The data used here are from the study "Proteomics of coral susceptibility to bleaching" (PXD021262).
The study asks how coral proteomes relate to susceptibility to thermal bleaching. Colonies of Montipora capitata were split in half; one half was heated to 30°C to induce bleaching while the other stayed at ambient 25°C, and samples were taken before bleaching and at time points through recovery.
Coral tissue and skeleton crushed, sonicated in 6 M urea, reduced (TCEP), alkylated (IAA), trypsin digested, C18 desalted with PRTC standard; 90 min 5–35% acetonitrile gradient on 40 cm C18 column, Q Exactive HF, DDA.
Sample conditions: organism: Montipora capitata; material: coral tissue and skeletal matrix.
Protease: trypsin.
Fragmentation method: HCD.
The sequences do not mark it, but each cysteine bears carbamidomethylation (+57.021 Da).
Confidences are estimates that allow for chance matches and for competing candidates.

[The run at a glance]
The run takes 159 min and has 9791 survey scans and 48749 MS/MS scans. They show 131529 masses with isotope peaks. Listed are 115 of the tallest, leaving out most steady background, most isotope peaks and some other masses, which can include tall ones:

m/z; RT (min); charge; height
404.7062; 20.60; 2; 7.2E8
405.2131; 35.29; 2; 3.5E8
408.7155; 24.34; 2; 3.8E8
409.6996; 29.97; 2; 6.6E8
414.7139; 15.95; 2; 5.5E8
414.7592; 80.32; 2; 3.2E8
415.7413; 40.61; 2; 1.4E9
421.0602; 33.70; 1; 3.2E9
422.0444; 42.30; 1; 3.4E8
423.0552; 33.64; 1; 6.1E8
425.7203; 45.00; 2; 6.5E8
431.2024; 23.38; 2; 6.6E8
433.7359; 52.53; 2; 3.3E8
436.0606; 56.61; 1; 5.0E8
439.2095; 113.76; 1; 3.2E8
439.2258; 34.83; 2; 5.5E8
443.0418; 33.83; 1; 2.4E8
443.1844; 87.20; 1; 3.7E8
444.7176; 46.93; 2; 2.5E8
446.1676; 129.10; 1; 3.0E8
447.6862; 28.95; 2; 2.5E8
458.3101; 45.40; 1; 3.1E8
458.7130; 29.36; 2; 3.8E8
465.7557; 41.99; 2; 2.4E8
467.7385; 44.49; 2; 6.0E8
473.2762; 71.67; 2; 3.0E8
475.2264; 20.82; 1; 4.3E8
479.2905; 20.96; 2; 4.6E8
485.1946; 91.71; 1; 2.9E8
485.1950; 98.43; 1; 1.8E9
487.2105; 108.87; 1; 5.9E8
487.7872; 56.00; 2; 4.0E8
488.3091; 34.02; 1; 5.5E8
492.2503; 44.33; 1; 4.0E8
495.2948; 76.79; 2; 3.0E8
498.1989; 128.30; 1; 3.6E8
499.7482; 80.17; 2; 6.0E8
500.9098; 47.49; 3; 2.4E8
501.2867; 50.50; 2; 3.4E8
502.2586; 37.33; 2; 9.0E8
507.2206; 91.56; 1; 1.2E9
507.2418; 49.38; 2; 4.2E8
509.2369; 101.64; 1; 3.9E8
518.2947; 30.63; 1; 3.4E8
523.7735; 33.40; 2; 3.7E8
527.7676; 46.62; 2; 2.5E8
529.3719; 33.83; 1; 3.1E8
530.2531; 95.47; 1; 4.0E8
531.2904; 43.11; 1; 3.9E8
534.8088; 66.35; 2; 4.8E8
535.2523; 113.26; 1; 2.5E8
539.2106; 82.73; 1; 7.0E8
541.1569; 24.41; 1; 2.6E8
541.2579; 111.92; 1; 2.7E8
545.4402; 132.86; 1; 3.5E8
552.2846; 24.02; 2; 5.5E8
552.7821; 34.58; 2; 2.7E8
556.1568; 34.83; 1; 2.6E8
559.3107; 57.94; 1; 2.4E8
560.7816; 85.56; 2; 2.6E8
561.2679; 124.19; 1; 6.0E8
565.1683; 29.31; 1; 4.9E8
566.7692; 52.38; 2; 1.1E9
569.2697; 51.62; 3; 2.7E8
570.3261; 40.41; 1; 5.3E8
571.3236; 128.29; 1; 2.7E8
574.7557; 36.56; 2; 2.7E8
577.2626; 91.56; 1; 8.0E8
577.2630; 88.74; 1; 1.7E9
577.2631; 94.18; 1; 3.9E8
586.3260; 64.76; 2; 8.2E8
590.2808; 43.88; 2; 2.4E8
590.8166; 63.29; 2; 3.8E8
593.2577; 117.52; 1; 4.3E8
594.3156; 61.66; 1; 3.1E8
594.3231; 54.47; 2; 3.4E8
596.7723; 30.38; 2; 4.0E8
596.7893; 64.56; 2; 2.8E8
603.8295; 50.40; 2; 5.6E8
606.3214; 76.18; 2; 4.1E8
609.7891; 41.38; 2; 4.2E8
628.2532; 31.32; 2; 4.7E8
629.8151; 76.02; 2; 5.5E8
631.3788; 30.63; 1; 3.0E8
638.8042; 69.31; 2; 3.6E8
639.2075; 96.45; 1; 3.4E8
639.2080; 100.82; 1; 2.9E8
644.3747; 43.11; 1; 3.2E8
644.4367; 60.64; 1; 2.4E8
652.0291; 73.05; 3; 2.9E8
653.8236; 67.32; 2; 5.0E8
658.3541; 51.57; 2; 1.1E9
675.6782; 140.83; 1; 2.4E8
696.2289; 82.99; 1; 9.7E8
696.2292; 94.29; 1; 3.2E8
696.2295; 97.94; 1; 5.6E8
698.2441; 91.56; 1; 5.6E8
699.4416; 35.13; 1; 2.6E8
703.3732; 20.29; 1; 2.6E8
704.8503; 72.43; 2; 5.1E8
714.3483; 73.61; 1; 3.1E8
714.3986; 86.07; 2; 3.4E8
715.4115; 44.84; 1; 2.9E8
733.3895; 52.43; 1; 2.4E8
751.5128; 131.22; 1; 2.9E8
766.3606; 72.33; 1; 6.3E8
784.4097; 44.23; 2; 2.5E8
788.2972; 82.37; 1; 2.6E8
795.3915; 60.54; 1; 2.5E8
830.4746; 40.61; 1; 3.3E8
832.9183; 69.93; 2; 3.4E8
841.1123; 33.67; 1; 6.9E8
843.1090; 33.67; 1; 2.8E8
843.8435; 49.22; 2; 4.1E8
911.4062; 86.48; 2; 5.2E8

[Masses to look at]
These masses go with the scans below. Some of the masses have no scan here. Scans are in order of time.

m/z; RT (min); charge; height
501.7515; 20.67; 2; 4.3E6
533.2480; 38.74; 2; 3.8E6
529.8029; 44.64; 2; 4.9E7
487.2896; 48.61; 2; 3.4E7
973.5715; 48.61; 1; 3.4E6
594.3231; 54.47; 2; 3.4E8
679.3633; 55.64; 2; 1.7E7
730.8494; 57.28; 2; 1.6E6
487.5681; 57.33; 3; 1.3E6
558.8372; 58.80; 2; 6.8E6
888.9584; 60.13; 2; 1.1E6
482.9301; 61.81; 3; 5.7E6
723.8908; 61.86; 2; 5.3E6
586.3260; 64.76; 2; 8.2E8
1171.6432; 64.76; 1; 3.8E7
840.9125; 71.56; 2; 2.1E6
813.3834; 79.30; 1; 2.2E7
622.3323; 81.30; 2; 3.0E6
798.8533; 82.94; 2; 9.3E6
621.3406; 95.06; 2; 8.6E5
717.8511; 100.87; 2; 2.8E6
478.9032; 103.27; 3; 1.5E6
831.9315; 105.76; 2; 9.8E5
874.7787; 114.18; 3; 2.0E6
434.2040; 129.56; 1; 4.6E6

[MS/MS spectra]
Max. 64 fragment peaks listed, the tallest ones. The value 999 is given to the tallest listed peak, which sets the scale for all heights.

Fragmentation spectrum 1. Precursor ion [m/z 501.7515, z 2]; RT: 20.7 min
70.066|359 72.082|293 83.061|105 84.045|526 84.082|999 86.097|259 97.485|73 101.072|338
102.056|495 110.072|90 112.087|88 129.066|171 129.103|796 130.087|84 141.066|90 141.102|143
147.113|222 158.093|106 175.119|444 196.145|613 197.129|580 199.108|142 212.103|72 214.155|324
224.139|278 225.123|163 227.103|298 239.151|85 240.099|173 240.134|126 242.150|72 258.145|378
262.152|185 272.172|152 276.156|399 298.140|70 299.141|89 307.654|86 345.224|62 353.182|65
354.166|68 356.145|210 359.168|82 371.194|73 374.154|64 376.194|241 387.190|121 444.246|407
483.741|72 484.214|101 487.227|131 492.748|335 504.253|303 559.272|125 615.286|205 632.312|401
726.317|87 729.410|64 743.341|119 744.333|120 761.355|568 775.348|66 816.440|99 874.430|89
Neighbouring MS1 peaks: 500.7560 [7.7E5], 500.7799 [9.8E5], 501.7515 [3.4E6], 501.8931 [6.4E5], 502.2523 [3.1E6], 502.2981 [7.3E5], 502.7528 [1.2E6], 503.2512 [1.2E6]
Peak labels:
  175.119 y1
  262.152 y2
  376.194 y3
  504.253 y4
  632.312 y5
  761.355 y6
  242.150 b2
  371.194 b3
  158.093 y1-NH3
  359.168 y3-NH3
  487.227 y4-NH3
  615.286 y5-NH3
  307.654 y5-H2O²⁺
  743.341 y6-H2O
  744.333 y6-NH3
  224.139 b2-H2O
  225.123 b2-NH3
  353.182 b3-H2O
  354.166 b3-NH3
  101.072 a1
  214.155 a2
  492.748 p-H2O²⁺
  84.045 imm(E-H2O)
  86.097 imm(L/I)
  102.056 imm(E)
  112.087 imm(R-NH3)
Peptide matches:
1) QLEQQNSR [0.99]

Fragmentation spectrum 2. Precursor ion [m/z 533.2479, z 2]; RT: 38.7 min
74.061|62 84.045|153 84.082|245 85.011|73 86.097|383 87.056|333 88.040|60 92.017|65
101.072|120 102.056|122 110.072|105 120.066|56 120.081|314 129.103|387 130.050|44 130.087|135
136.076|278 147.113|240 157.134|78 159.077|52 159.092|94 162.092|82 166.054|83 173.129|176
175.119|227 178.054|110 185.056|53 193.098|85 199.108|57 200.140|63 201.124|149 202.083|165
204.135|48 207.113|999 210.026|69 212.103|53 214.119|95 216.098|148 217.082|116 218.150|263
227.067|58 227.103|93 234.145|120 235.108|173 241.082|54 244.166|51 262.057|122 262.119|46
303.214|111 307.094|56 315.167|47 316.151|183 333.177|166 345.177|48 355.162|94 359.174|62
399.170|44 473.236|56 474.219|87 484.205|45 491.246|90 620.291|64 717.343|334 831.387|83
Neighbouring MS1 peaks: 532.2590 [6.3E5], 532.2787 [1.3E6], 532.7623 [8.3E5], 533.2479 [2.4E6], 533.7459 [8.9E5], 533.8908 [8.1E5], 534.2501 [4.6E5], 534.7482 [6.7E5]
Peak labels:
  147.113 y1
  234.145 y2
  491.246 y4
  620.291 y5
  717.343 y6
  359.174 y6²⁺
  831.387 y7
  235.108 b2
  129.103 y1-H2O
  130.087 y1-NH3
  345.177 y3-H2O
  473.236 y4-H2O
  474.219 y4-NH3
  207.113 a2
  355.162 int. PEQ
  484.205 int. PEQE
  84.045 imm(E-H2O)
  84.082 imm(K-NH3)
  87.056 imm(N)
  101.072 imm(Q)
  102.056 imm(E)
  120.081 imm(F)
Peptide matches:
1) SFNPEQESK [0.99]

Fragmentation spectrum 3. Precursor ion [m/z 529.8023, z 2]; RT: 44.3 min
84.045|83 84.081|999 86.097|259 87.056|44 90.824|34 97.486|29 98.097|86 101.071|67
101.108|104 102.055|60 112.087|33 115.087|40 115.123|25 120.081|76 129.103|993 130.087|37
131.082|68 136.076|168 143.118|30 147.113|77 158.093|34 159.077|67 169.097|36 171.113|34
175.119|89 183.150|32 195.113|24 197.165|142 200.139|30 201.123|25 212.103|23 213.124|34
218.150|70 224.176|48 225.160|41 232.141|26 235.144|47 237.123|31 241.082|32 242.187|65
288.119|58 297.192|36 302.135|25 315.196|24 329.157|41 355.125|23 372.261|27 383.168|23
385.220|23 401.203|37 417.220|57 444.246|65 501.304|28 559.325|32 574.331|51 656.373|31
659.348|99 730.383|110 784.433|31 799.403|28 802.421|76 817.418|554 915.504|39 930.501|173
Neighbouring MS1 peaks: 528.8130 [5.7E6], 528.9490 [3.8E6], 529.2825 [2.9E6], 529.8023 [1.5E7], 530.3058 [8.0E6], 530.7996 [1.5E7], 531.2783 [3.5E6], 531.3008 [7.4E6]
Peak labels:
  175.119 y1
  232.141 y2
  417.220 y4
  659.348 y6
  730.383 y7
  817.418 y8
  930.501 y9
  242.187 b2
  158.093 y1-NH3
  329.157 y3-NH3
  799.403 y8-H2O
  224.176 b2-H2O
  225.160 b2-NH3
  101.108 a1
  288.119 int. SAE
  401.203 int. LSAE
  84.045 imm(E-H2O)
  84.081 imm(K-NH3)
  86.097 imm(L/I)
  87.056 imm(N)
  102.055 imm(E)
  112.087 imm(R-NH3)
Peptide matches:
1) KLSAELANGR [0.65]
2) KLSAEIANGR [0.35]

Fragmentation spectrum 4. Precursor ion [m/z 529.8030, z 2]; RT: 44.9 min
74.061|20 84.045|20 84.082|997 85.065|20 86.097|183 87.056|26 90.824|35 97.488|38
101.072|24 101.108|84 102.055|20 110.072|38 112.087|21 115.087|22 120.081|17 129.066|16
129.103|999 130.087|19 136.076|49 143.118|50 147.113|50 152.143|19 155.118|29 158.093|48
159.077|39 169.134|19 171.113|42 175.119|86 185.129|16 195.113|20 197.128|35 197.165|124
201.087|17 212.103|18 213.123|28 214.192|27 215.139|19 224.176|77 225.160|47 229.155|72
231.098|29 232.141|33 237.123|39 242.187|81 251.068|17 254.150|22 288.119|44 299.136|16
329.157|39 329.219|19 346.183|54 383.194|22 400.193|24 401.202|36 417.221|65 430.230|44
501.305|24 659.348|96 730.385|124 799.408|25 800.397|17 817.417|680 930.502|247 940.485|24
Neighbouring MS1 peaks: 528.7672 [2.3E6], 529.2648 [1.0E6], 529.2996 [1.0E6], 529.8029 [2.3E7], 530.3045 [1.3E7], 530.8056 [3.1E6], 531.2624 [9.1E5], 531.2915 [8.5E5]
Peak labels:
  175.119 y1
  232.141 y2
  346.183 y3
  417.221 y4
  659.348 y6
  730.385 y7
  817.417 y8
  930.502 y9
  242.187 b2
  329.219 b3
  158.093 y1-NH3
  329.157 y3-NH3
  400.193 y4-NH3
  799.408 y8-H2O
  800.397 y8-NH3
  224.176 b2-H2O
  225.160 b2-NH3
  101.108 a1
  214.192 a2
  288.119 int. SAE
  401.202 int. LSAE
  84.045 imm(E-H2O)
  84.082 imm(K-NH3)
  86.097 imm(L/I)
  87.056 imm(N)
  102.055 imm(E)
  112.087 imm(R-NH3)
Peptide matches:
1) KLSAELANGR [0.65]
2) KLSAEIANGR [0.35]

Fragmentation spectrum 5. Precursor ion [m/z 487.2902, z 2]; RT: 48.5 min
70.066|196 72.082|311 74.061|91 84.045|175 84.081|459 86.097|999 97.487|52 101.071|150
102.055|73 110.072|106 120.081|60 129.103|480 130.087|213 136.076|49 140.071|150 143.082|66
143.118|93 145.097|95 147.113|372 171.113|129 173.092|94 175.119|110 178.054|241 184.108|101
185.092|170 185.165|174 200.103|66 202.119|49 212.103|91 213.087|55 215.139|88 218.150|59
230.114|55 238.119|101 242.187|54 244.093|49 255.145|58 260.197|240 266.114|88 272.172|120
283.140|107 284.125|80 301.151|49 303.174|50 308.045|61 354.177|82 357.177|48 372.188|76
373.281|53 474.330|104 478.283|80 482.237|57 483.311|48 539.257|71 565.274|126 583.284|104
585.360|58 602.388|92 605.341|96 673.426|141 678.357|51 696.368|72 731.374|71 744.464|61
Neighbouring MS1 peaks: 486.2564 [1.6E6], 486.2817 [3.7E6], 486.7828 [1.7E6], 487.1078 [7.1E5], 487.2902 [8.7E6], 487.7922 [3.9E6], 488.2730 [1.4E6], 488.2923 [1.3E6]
Peak labels:
  147.113 y1
  260.197 y2
  373.281 y3
  474.330 y4
  602.388 y5
  673.426 y6
  744.464 y7
  230.114 b2
  301.151 b3
  372.188 b4
  129.103 y1-H2O
  130.087 y1-NH3
  242.187 y2-H2O
  585.360 y5-NH3
  212.103 b2-H2O
  213.087 b2-NH3
  283.140 b3-H2O
  284.125 b3-NH3
  354.177 b4-H2O
  482.237 b5-H2O
  583.284 b6-H2O
  696.368 b7-H2O
  101.071 a1
  202.119 a2
  478.283 p-H2O²⁺
  143.082 int. AA
  145.097 int. TA-CO
  173.092 int. TA
  200.103 int. AQ
  215.139 int. TI
  74.061 imm(T)
  84.045 imm(Q-NH3)
  84.081 imm(K-NH3)
  86.097 imm(L/I)
Peptide matches:
1) QTAAQTILK [0.99]

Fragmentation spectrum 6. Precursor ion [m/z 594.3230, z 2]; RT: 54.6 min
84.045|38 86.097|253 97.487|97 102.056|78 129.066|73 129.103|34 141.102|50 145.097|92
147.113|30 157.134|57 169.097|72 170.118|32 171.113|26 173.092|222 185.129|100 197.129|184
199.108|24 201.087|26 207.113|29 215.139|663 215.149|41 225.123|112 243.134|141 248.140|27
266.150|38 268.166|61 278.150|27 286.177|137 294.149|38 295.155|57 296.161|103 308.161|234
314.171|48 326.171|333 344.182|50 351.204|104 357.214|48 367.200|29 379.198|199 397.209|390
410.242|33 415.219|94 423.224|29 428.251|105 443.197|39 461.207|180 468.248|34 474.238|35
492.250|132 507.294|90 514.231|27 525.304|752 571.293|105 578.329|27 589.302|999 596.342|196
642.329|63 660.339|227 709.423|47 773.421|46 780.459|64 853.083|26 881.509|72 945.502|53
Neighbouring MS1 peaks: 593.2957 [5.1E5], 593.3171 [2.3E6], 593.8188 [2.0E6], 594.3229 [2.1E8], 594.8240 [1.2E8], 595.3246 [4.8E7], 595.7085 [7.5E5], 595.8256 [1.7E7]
Peak labels:
  147.113 y1
  294.149 y2
  492.250 y4
  589.302 y5
  295.155 y5²⁺
  660.339 y6
  773.421 y7
  945.502 y9
  243.134 b2
  344.182 b3
  415.219 b4
  129.103 y1-H2O
  428.251 y4-CH4SO
  474.238 y4-H2O
  525.304 y5-CH4SO
  571.293 y5-H2O
  596.342 y6-CH4SO
  642.329 y6-H2O
  709.423 y7-CH4SO
  780.459 y8-CH4SO
  881.509 y9-CH4SO
  225.123 b2-H2O
  326.171 b3-H2O
  397.209 b4-H2O
  102.056 a1
  215.139 a2
  141.102 int. AP-CO
  145.097 int. TA-CO
  157.134 int. AL-CO
  169.097 int. AP
  171.113 int. PT-CO
  173.092 int. TA
  185.129 int. AL
  199.108 int. PT
  266.150 int. APP
  268.166 int. ITA-H2O
  278.150 int. PPT-H2O
  286.177 int. ITA
  296.161 int. PPT
  357.214 int. TALA
  367.200 int. APPT
  443.197 int. PPTM[Oxidation]
  84.045 imm(E-H2O)
  86.097 imm(L/I)
Peptide matches:
1) EITALAPPTM[Oxidation]K [0.65]
2) EITALAPP[Oxidation]TMK [0.10]

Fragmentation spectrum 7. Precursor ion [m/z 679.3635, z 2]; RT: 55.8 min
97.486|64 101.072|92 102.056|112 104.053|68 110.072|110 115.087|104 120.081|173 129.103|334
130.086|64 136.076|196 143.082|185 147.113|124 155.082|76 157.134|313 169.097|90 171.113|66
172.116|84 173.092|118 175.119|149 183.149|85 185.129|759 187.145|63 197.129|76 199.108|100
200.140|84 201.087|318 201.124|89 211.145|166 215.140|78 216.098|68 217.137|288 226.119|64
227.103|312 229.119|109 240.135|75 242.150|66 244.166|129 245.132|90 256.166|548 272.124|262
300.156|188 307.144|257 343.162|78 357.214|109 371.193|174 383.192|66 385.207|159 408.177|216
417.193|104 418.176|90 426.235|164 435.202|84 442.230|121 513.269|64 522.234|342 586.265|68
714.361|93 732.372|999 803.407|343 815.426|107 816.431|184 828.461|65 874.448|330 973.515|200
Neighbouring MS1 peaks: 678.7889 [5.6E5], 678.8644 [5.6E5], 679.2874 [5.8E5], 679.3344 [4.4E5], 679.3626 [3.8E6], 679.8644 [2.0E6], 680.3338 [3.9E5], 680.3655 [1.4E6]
Peak labels:
  147.113 y1
  307.144 y2
  435.202 y3
  522.234 y4
  732.372 y6
  803.407 y7
  874.448 y8
  973.515 y9
  185.129 b2
  256.166 b3
  385.207 b4
  129.103 y1-H2O
  130.086 y1-NH3
  417.193 y3-H2O
  418.176 y3-NH3
  714.361 y6-H2O
  157.134 a2
  357.214 a4
  115.087 int. AA-CO
  143.082 int. AA
  169.097 int. AP
  171.113 int. VA
  173.092 int. AE-CO
  183.149 int. PL-CO
  201.087 int. AE
  201.124 int. LS
  211.145 int. PL
  216.098 int. SQ
  229.119 int. EV
  240.135 int. AAP
  242.150 int. VAA
  272.124 int. AAE
  300.156 int. AEV
  371.193 int. AAEV
  426.235 int. PLSQ
  586.265 int. PLSQC
  101.072 imm(Q)
  102.056 imm(E)
Peptide matches:
1) IAAEVAAPLSQCK [0.99]

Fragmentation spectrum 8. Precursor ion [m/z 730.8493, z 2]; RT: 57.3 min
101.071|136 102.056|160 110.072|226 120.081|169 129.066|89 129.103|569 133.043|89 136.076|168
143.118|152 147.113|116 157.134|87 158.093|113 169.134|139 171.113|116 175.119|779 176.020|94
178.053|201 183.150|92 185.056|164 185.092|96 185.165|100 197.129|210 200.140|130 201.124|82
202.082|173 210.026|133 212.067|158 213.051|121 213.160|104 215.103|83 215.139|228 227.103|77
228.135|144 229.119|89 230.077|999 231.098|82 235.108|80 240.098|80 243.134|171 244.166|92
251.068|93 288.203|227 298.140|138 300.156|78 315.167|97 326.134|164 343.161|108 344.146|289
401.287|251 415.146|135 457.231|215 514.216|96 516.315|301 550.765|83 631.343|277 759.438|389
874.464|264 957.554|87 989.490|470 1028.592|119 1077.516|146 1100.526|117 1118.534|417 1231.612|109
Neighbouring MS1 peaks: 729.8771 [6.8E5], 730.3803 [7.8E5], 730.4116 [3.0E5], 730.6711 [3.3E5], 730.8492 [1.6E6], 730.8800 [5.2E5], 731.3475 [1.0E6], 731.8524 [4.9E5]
Peak labels:
  175.119 y1
  288.203 y2
  401.287 y3
  516.315 y4
  631.343 y5
  759.438 y6
  874.464 y7
  989.490 y8
  1118.534 y9
  1231.612 y10
  230.077 b2
  343.161 b3
  158.093 y1-NH3
  1100.526 y9-H2O
  550.765 y9-H2O²⁺
  212.067 b2-H2O
  213.051 b2-NH3
  326.134 b3-NH3
  202.082 a2
  315.167 a3
  200.140 int. NL-CO
  201.124 int. DL-CO
  215.139 int. LE-CO
  228.135 int. NL
  229.119 int. DL
  243.134 int. LE
  344.146 int. DDL
  457.231 int. DDLI
  102.056 imm(E)
Peptide matches:
1) DNLEDDKDDLIR [0.99]

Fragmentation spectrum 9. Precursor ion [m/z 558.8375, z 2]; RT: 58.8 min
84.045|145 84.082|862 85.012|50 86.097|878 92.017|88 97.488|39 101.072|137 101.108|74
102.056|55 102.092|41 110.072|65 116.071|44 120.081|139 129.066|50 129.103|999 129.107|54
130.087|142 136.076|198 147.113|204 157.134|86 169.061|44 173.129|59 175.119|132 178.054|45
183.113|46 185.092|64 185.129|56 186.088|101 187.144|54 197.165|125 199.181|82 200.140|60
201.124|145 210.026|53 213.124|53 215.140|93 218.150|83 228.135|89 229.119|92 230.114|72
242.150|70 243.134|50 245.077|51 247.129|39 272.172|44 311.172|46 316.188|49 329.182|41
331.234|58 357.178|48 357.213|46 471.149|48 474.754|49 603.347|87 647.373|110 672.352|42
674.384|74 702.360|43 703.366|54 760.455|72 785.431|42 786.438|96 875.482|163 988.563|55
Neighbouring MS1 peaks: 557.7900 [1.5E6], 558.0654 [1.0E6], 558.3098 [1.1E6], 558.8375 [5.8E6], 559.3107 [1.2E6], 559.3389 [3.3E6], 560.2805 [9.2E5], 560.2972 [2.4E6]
Peak labels:
  147.113 y1
  218.150 y2
  331.234 y3
  647.373 y6
  760.455 y7
  875.482 y8
  988.563 y9
  357.213 b3
  786.438 b7
  129.103 y1-H2O
  130.087 y1-NH3
  200.140 y2-H2O
  201.124 y2-NH3
  101.108 a1
  84.045 imm(Q-NH3)
  84.082 imm(K-NH3)
  86.097 imm(L/I)
  101.072 imm(Q)
Peptide matches:
1) KIDLSTQLAK [0.99]

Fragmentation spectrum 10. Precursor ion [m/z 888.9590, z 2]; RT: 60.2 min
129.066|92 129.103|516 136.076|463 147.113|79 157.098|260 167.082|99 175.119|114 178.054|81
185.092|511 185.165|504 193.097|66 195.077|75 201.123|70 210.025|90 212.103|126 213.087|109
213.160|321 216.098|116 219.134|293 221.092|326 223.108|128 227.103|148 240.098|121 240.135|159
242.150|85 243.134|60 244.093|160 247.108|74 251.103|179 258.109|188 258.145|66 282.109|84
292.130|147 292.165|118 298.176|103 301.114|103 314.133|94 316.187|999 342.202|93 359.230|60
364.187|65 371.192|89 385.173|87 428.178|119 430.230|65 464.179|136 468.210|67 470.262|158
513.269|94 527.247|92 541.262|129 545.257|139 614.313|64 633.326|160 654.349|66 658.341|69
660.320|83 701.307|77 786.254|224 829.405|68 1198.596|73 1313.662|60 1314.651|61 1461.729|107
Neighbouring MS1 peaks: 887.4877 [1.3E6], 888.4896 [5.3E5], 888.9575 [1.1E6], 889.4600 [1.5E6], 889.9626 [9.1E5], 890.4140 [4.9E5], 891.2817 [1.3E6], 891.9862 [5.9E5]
Peak labels:
  219.134 y2
  316.187 y3
  430.230 y4
  213.160 b2
  342.202 b3
  470.262 b4
  633.326 b5
  1461.729 b13
  201.123 y2-H2O
  298.176 y3-H2O
  513.269 y5-H2O
  614.313 y6-H2O
  185.165 a2
  314.133 int. PTD
  371.192 int. IEQ
  385.173 int. PTDA
  136.076 imm(Y)
Peptide matches:
1) VIEQYKPTDATTNPSL [0.90]

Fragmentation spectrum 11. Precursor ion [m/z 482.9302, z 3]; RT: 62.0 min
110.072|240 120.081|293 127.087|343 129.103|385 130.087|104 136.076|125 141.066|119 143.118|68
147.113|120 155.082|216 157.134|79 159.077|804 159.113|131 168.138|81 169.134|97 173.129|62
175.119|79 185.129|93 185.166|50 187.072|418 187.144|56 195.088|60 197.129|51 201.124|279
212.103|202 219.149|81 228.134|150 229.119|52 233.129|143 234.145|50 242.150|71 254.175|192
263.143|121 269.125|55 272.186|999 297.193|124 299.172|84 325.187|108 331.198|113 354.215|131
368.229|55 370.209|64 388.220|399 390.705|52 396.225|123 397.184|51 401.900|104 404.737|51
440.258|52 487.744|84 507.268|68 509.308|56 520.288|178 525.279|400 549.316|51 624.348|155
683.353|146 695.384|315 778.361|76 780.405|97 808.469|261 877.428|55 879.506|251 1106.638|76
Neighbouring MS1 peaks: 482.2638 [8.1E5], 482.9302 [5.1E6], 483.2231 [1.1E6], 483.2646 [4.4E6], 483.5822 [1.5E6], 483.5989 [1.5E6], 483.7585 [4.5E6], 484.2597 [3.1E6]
Peak labels:
  147.113 y1
  234.145 y2
  331.198 y3
  388.220 y4
  525.279 y5
  263.143 y5²⁺
  624.348 y6
  695.384 y7
  808.469 y8
  404.737 y8²⁺
  879.506 y9
  440.258 y9²⁺
  1106.638 y12
  401.900 y13³⁺
  187.072 b2
  129.103 y1-H2O
  130.087 y1-NH3
  370.209 y4-H2O
  507.268 y5-H2O
  396.225 y8-NH3²⁺
  159.077 a2
  127.087 int. GP-CO
  155.082 int. GP
  157.134 int. LA-CO
  185.129 int. LA
  195.088 int. HG
  212.103 int. GPG
  228.134 int. GGL
  242.150 int. GLA
  269.125 int. GPGG
  299.172 int. GGLA
  325.187 int. PGGL
  509.308 int. PGGLAL
  110.072 imm(H)
Peptide matches:
1) DAGPGGLALAVHGPSK [0.99]

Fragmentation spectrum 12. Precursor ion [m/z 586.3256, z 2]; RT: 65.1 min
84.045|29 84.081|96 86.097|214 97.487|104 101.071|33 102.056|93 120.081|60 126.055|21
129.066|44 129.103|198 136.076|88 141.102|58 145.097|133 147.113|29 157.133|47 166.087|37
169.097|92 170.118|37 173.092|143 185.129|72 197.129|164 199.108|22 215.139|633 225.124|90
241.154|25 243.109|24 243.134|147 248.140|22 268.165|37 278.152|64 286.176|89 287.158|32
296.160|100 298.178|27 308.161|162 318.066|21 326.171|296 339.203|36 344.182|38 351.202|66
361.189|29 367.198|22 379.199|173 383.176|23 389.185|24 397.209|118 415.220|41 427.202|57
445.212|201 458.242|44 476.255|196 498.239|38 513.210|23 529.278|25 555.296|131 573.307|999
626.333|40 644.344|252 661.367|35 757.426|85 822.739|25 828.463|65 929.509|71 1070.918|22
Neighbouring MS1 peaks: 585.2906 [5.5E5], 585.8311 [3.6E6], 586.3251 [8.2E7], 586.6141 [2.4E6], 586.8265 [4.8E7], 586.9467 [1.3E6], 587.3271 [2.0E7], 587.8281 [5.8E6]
Peak labels:
  147.113 y1
  278.152 y2
  379.199 y3
  476.255 y4
  573.307 y5
  287.158 y5²⁺
  644.344 y6
  757.426 y7
  828.463 y8
  929.509 y9
  243.134 b2
  344.182 b3
  415.220 b4
  129.103 y1-H2O
  361.189 y3-H2O
  458.242 y4-H2O
  555.296 y5-H2O
  626.333 y6-H2O
  225.124 b2-H2O
  326.171 b3-H2O
  397.209 b4-H2O
  102.056 a1
  215.139 a2
  141.102 int. AP-CO
  145.097 int. TA-CO
  157.133 int. AL-CO
  169.097 int. AP
  173.092 int. TA
  185.129 int. AL
  199.108 int. PT
  268.165 int. ITA-H2O
  286.176 int. ITA
  296.160 int. PPT
  367.198 int. APPT
  427.202 int. PPTM
  84.045 imm(E-H2O)
  84.081 imm(K-NH3)
  86.097 imm(L/I)
Peptide matches:
1) EITALAPPTMK [0.99]

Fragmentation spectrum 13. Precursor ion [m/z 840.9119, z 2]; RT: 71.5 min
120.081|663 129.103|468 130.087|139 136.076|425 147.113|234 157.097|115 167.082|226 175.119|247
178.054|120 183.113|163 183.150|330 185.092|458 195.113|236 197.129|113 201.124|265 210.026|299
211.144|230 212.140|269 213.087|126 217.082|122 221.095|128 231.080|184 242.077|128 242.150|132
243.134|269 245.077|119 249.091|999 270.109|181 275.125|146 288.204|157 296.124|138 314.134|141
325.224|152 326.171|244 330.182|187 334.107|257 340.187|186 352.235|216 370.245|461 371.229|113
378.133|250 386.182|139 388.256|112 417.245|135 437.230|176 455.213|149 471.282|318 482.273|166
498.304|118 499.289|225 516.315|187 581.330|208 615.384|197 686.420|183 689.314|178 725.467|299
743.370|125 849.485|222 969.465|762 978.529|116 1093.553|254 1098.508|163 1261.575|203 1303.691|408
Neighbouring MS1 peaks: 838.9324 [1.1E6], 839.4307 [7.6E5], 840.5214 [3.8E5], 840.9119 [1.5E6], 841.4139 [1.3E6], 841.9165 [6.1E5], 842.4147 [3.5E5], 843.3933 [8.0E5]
Peak labels:
  147.113 y1
  388.256 y3
  516.315 y4
  615.384 y5
  686.420 y6
  849.485 y7
  978.529 y8
  1093.553 y9
  1303.691 y11
  249.091 b2
  378.133 b3
  129.103 y1-H2O
  130.087 y1-NH3
  370.245 y3-H2O
  371.229 y3-NH3
  498.304 y4-H2O
  499.289 y4-NH3
  185.092 b2-CH4SO
  231.080 b2-H2O
  314.134 b3-CH4SO
  221.095 a2
  326.171 int. PID
  340.187 int. EPI
  455.213 int. EPID
  689.314 int. PIDEYA
  136.076 imm(Y)
Peptide matches:
1) M[Oxidation]TEPIDEYAVQQLK [0.99]

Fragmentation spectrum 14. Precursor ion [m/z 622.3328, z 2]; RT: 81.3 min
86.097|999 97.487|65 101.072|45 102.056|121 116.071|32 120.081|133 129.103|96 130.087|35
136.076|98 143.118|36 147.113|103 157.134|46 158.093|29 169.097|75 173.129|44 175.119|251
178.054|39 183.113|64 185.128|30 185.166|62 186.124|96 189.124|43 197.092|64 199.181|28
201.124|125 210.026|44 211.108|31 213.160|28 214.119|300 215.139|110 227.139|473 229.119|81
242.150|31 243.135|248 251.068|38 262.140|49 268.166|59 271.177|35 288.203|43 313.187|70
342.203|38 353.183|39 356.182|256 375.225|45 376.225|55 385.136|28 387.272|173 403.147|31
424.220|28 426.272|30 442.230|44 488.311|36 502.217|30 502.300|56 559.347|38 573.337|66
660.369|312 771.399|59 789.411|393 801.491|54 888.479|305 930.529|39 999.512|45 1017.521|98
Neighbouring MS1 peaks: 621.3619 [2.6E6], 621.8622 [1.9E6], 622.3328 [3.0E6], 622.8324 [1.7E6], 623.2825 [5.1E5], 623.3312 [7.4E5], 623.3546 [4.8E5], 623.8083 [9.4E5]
Peak labels:
  175.119 y1
  288.203 y2
  387.272 y3
  502.300 y4
  573.337 y5
  660.369 y6
  789.411 y7
  888.479 y8
  1017.521 y9
  227.139 b2
  356.182 b3
  158.093 y1-NH3
  271.177 y2-NH3
  771.399 y7-H2O
  999.512 y9-H2O
  185.166 int. VI-CO
  201.124 int. EV-CO
  211.108 int. EV-H2O
  213.160 int. VI
  215.139 int. LE-CO
  229.119 int. EV
  243.135 int. LE
  342.203 int. LEV
  403.147 int. ESAD
  86.097 imm(L/I)
  102.056 imm(E)
Peptide matches:
1) [Acetyl]-ALEVESADVIR [0.99]

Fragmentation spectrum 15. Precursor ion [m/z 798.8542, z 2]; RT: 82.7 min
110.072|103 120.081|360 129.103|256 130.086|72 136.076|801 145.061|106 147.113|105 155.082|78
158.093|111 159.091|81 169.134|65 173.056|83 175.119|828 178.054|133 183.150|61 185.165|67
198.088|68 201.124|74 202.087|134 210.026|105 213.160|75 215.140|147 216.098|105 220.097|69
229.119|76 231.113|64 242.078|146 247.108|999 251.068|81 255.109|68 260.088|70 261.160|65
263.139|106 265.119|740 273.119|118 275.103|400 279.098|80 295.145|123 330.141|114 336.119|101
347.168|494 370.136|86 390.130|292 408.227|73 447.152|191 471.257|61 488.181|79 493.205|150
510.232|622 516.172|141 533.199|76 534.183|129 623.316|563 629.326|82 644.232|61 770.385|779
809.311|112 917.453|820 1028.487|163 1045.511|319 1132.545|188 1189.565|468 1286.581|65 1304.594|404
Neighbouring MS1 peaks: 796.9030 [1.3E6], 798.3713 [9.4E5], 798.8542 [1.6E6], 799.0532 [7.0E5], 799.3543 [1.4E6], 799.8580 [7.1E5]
Peak labels:
  175.119 y1
  347.168 y3
  510.232 y4
  623.316 y5
  770.385 y6
  917.453 y7
  1045.511 y8
  1132.545 y9
  1189.565 y10
  1304.594 y11
  158.093 y1-NH3
  273.119 y2-NH3
  330.141 y3-NH3
  493.205 y4-NH3
  1028.487 y8-NH3
  1286.581 y11-H2O
  275.103 b2-H2O
  390.130 b3-H2O
  447.152 b4-H2O
  534.183 b5-H2O
  809.311 b7-H2O
  265.119 a2
  145.061 int. GS
  173.056 int. DG
  198.088 int. SQ-H2O
  216.098 int. SQ
  242.078 int. DGS-H2O
  260.088 int. DGS
  261.160 int. FL
  279.098 int. YD
  295.145 int. FF
  336.119 int. YDG
  408.227 int. FFL
  120.081 imm(F)
  136.076 imm(Y)
Peptide matches:
1) EYDGSQFFLYGDR [0.99]

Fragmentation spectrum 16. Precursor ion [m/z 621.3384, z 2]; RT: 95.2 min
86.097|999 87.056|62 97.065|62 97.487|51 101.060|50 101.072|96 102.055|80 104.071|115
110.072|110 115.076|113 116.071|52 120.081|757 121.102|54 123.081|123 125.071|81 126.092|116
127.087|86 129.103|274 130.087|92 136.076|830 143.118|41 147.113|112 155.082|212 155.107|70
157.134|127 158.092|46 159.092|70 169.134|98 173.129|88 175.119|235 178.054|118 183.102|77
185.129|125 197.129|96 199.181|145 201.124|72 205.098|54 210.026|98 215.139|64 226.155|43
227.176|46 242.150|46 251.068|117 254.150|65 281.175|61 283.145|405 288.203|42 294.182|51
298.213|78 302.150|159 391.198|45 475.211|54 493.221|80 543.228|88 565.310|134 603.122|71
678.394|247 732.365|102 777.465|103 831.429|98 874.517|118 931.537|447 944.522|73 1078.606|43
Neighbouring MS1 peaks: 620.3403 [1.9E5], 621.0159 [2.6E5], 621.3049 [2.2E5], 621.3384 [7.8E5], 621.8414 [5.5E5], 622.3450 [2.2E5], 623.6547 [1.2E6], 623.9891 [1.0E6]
Peak labels:
  175.119 y1
  288.203 y2
  565.310 y4
  678.394 y5
  777.465 y6
  874.517 y7
  931.537 y8
  1078.606 y9
  158.092 y1-NH3
  283.145 a2
  127.087 int. GP-CO
  155.082 int. GP
  169.134 int. PV-CO
  197.129 int. PV
  205.098 int. FG
  254.150 int. GPV
  302.150 int. FGP
  391.198 int. LNY
  86.097 imm(L/I)
  87.056 imm(N)
  120.081 imm(F)
  136.076 imm(Y)
Peptide matches:
1) YFGPVLNYLR [0.99]

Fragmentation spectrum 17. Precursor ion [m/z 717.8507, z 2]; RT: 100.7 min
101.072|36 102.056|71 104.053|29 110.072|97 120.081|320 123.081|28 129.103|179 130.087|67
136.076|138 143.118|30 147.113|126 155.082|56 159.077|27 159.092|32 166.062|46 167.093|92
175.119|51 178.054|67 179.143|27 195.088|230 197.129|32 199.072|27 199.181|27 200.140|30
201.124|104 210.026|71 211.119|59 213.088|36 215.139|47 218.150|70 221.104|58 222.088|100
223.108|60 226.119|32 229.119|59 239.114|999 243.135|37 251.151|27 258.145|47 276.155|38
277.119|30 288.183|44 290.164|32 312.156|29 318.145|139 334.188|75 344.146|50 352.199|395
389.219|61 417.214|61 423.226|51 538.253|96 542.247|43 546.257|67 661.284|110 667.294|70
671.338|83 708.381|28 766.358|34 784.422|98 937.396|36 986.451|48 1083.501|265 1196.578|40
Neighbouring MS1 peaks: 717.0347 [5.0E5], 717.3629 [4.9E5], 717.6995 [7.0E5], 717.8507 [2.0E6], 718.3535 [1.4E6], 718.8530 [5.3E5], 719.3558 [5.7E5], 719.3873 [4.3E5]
Peak labels: nothing assigned
Peptide matches: unknown

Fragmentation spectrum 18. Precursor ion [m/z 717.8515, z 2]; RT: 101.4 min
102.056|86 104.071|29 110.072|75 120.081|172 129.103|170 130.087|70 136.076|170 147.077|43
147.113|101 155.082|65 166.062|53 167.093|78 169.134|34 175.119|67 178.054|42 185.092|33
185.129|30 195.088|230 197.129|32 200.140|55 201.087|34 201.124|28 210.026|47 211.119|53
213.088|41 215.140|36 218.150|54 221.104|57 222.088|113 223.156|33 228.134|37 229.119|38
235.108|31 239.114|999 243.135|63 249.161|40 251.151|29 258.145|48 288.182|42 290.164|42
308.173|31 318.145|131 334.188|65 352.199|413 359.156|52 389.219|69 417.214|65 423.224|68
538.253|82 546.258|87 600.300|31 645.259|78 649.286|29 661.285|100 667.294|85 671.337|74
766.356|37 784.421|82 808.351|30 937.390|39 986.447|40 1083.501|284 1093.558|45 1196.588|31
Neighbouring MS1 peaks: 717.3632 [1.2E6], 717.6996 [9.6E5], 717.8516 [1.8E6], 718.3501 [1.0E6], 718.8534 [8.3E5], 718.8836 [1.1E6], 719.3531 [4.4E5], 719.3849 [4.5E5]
Peak labels: nothing assigned
Peptide matches: no peptide assigned

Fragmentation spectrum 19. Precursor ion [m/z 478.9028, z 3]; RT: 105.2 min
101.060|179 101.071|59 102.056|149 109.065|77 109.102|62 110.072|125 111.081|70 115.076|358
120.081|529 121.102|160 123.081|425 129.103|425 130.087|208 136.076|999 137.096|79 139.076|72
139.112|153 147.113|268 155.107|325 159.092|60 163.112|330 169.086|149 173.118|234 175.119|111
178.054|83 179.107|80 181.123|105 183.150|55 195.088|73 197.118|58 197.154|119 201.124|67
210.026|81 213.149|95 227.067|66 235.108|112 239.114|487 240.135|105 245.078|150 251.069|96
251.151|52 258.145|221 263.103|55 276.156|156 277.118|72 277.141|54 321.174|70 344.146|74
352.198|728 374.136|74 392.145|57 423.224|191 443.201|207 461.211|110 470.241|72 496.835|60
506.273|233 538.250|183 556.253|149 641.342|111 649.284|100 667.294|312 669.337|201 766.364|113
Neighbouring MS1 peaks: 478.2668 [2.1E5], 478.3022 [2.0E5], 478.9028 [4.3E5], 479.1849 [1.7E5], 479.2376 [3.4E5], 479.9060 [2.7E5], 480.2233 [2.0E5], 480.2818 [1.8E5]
Peak labels: nothing assigned
Peptide matches: no reliable match

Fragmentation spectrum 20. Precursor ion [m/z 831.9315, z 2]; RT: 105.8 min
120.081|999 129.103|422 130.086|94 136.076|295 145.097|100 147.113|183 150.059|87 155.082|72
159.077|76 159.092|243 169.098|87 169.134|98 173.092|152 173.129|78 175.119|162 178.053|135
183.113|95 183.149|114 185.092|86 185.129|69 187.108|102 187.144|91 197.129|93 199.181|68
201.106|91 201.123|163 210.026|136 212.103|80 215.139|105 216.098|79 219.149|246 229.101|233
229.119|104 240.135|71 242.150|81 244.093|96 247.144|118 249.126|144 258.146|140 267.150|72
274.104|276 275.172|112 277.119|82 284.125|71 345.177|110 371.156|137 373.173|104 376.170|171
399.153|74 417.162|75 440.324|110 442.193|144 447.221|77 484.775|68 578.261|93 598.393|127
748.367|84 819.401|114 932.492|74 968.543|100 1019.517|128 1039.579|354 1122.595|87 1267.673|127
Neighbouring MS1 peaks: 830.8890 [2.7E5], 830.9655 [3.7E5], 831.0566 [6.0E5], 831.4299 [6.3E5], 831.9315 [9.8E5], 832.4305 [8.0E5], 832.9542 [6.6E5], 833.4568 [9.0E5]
Peak labels:
  147.113 y1
  275.172 y2
  447.221 y4
  578.261 y5
  748.367 y7
  819.401 y8
  932.492 y9
  1019.517 y10
  173.092 b2
  417.162 b4
  129.103 y1-H2O
  130.086 y1-NH3
  258.146 y2-NH3
  373.173 y3-NH3
  155.082 b2-H2O
  284.125 b3-H2O
  399.153 b4-H2O
  145.097 a2
Peptide matches:
1) TAEDLLSLAGLMGDQK via the M+1 peak [0.99]

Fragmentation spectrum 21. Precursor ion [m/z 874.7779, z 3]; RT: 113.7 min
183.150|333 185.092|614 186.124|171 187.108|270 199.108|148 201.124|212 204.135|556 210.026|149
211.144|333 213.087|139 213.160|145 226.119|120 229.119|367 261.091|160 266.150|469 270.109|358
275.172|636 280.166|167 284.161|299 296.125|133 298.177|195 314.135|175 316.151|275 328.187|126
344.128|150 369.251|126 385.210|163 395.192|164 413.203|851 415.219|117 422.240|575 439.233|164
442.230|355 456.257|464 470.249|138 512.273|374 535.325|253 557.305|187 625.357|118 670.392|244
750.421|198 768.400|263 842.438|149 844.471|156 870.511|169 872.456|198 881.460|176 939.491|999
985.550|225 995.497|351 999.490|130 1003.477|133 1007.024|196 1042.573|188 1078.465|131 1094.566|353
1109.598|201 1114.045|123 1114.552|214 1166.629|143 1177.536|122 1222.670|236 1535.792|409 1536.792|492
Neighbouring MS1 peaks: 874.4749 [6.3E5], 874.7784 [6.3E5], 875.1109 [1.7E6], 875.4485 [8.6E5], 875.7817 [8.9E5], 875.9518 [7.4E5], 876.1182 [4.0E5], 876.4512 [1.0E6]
Peak labels: nothing assigned
Peptide matches: no peptide assigned

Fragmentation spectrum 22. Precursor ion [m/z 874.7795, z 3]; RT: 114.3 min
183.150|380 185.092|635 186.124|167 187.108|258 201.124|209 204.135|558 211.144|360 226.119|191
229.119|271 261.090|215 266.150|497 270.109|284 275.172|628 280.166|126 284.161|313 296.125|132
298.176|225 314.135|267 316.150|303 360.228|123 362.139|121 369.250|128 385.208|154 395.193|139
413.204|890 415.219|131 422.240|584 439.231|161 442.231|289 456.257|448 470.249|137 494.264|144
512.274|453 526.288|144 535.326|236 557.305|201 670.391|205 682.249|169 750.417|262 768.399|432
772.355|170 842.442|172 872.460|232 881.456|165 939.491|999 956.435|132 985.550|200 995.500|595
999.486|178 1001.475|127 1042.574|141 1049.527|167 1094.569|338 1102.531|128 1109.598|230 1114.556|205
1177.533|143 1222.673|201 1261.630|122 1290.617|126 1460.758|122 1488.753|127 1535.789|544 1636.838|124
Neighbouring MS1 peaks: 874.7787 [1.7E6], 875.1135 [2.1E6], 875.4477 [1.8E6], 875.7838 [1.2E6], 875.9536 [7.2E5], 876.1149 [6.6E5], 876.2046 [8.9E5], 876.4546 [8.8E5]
Peak labels:
  204.135 y2
  275.172 y3
  422.240 y4
  535.326 y5
  750.417 y7
  881.456 y8
  999.486 y18²⁺
  211.144 b2
  298.176 b3
  526.288 b5
  186.124 y2-H2O
  187.108 y2-NH3
  280.166 b3-H2O
  995.500 b10-CH4SO
  183.150 a2
  266.150 int. PSV-H2O
  284.161 int. PSV
  316.150 int. SVE
  413.204 int. PSVE
  415.219 int. SVEV
  442.231 int. TPKD
  512.274 int. PSVEV
Peptide matches:
1) LPSVEVM[Oxidation]EGTPKDKVN[Deamidated]MSQLFAGK [0.75]
2) LPSVEVMEGTP[Oxidation]KDKVN[Deamidated]MSQLFAGK [0.10]

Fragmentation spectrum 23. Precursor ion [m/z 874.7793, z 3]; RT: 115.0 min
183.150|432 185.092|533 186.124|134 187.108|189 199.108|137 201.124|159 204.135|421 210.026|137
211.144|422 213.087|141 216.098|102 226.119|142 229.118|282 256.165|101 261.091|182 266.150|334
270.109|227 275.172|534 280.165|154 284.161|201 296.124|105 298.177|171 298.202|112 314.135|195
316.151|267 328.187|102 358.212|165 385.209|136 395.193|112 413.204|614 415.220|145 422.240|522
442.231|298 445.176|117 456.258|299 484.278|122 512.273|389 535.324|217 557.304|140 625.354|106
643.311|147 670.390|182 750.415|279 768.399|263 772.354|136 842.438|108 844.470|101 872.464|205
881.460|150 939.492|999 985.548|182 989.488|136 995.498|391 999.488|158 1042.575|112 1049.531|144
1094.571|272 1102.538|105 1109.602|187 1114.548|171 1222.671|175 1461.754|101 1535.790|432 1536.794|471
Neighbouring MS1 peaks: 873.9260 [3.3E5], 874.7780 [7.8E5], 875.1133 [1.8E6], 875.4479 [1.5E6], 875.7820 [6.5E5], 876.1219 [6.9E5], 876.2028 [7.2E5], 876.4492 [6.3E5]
Peak labels:
  204.135 y2
  275.172 y3
  422.240 y4
  535.324 y5
  750.415 y7
  881.460 y8
  999.488 y18²⁺
  211.144 b2
  298.177 b3
  625.354 b6
  186.124 y2-H2O
  187.108 y2-NH3
  280.165 b3-H2O
  183.150 a2
  266.150 int. PSV-H2O
  284.161 int. PSV
  316.151 int. SVE
  328.187 int. VEV
  413.204 int. PSVE
  415.220 int. SVEV
  442.231 int. TPKD
  512.273 int. PSVEV
Peptide matches:
1) LPSVEVM[Oxidation]EGTPKDKVN[Deamidated]MSQLFAGK [0.70]
2) LPSVEVMEGTP[Oxidation]KDKVN[Deamidated]MSQLFAGK [0.10]
3) LPSVEVMEGTPKDKVN[Deamidated]M[Oxidation]SQLFAGK [0.05]

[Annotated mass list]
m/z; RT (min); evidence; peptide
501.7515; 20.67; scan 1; QLEQQNSR
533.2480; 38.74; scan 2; SFNPEQESK
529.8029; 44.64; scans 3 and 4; KLSAELANGR (I or L uncertain)
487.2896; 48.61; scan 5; QTAAQTILK
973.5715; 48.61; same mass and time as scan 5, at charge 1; QTAAQTILK
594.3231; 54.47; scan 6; EITALAPPTM[Oxidation]K (uncertain)
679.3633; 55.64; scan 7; IAAEVAAPLSQCK
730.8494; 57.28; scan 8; DNLEDDKDDLIR
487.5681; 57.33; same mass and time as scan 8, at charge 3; DNLEDDKDDLIR
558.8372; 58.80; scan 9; KIDLSTQLAK
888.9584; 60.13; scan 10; VIEQYKPTDATTNPSL
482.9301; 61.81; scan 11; DAGPGGLALAVHGPSK
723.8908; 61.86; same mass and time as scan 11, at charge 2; DAGPGGLALAVHGPSK
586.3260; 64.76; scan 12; EITALAPPTMK
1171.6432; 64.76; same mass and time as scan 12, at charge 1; EITALAPPTMK
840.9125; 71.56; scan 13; M[Oxidation]TEPIDEYAVQQLK
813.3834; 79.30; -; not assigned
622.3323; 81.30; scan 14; [Acetyl]-ALEVESADVIR
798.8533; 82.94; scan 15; EYDGSQFFLYGDR
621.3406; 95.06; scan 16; YFGPVLNYLR
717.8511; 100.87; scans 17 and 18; not assigned
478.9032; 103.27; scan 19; not assigned
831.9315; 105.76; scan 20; TAEDLLSLAGLMGDQK via the M+1 peak
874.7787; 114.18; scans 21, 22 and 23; LPSVEVM[Oxidation]EGTPKDKVN[Deamidated]MSQLFAGK (site uncertain)
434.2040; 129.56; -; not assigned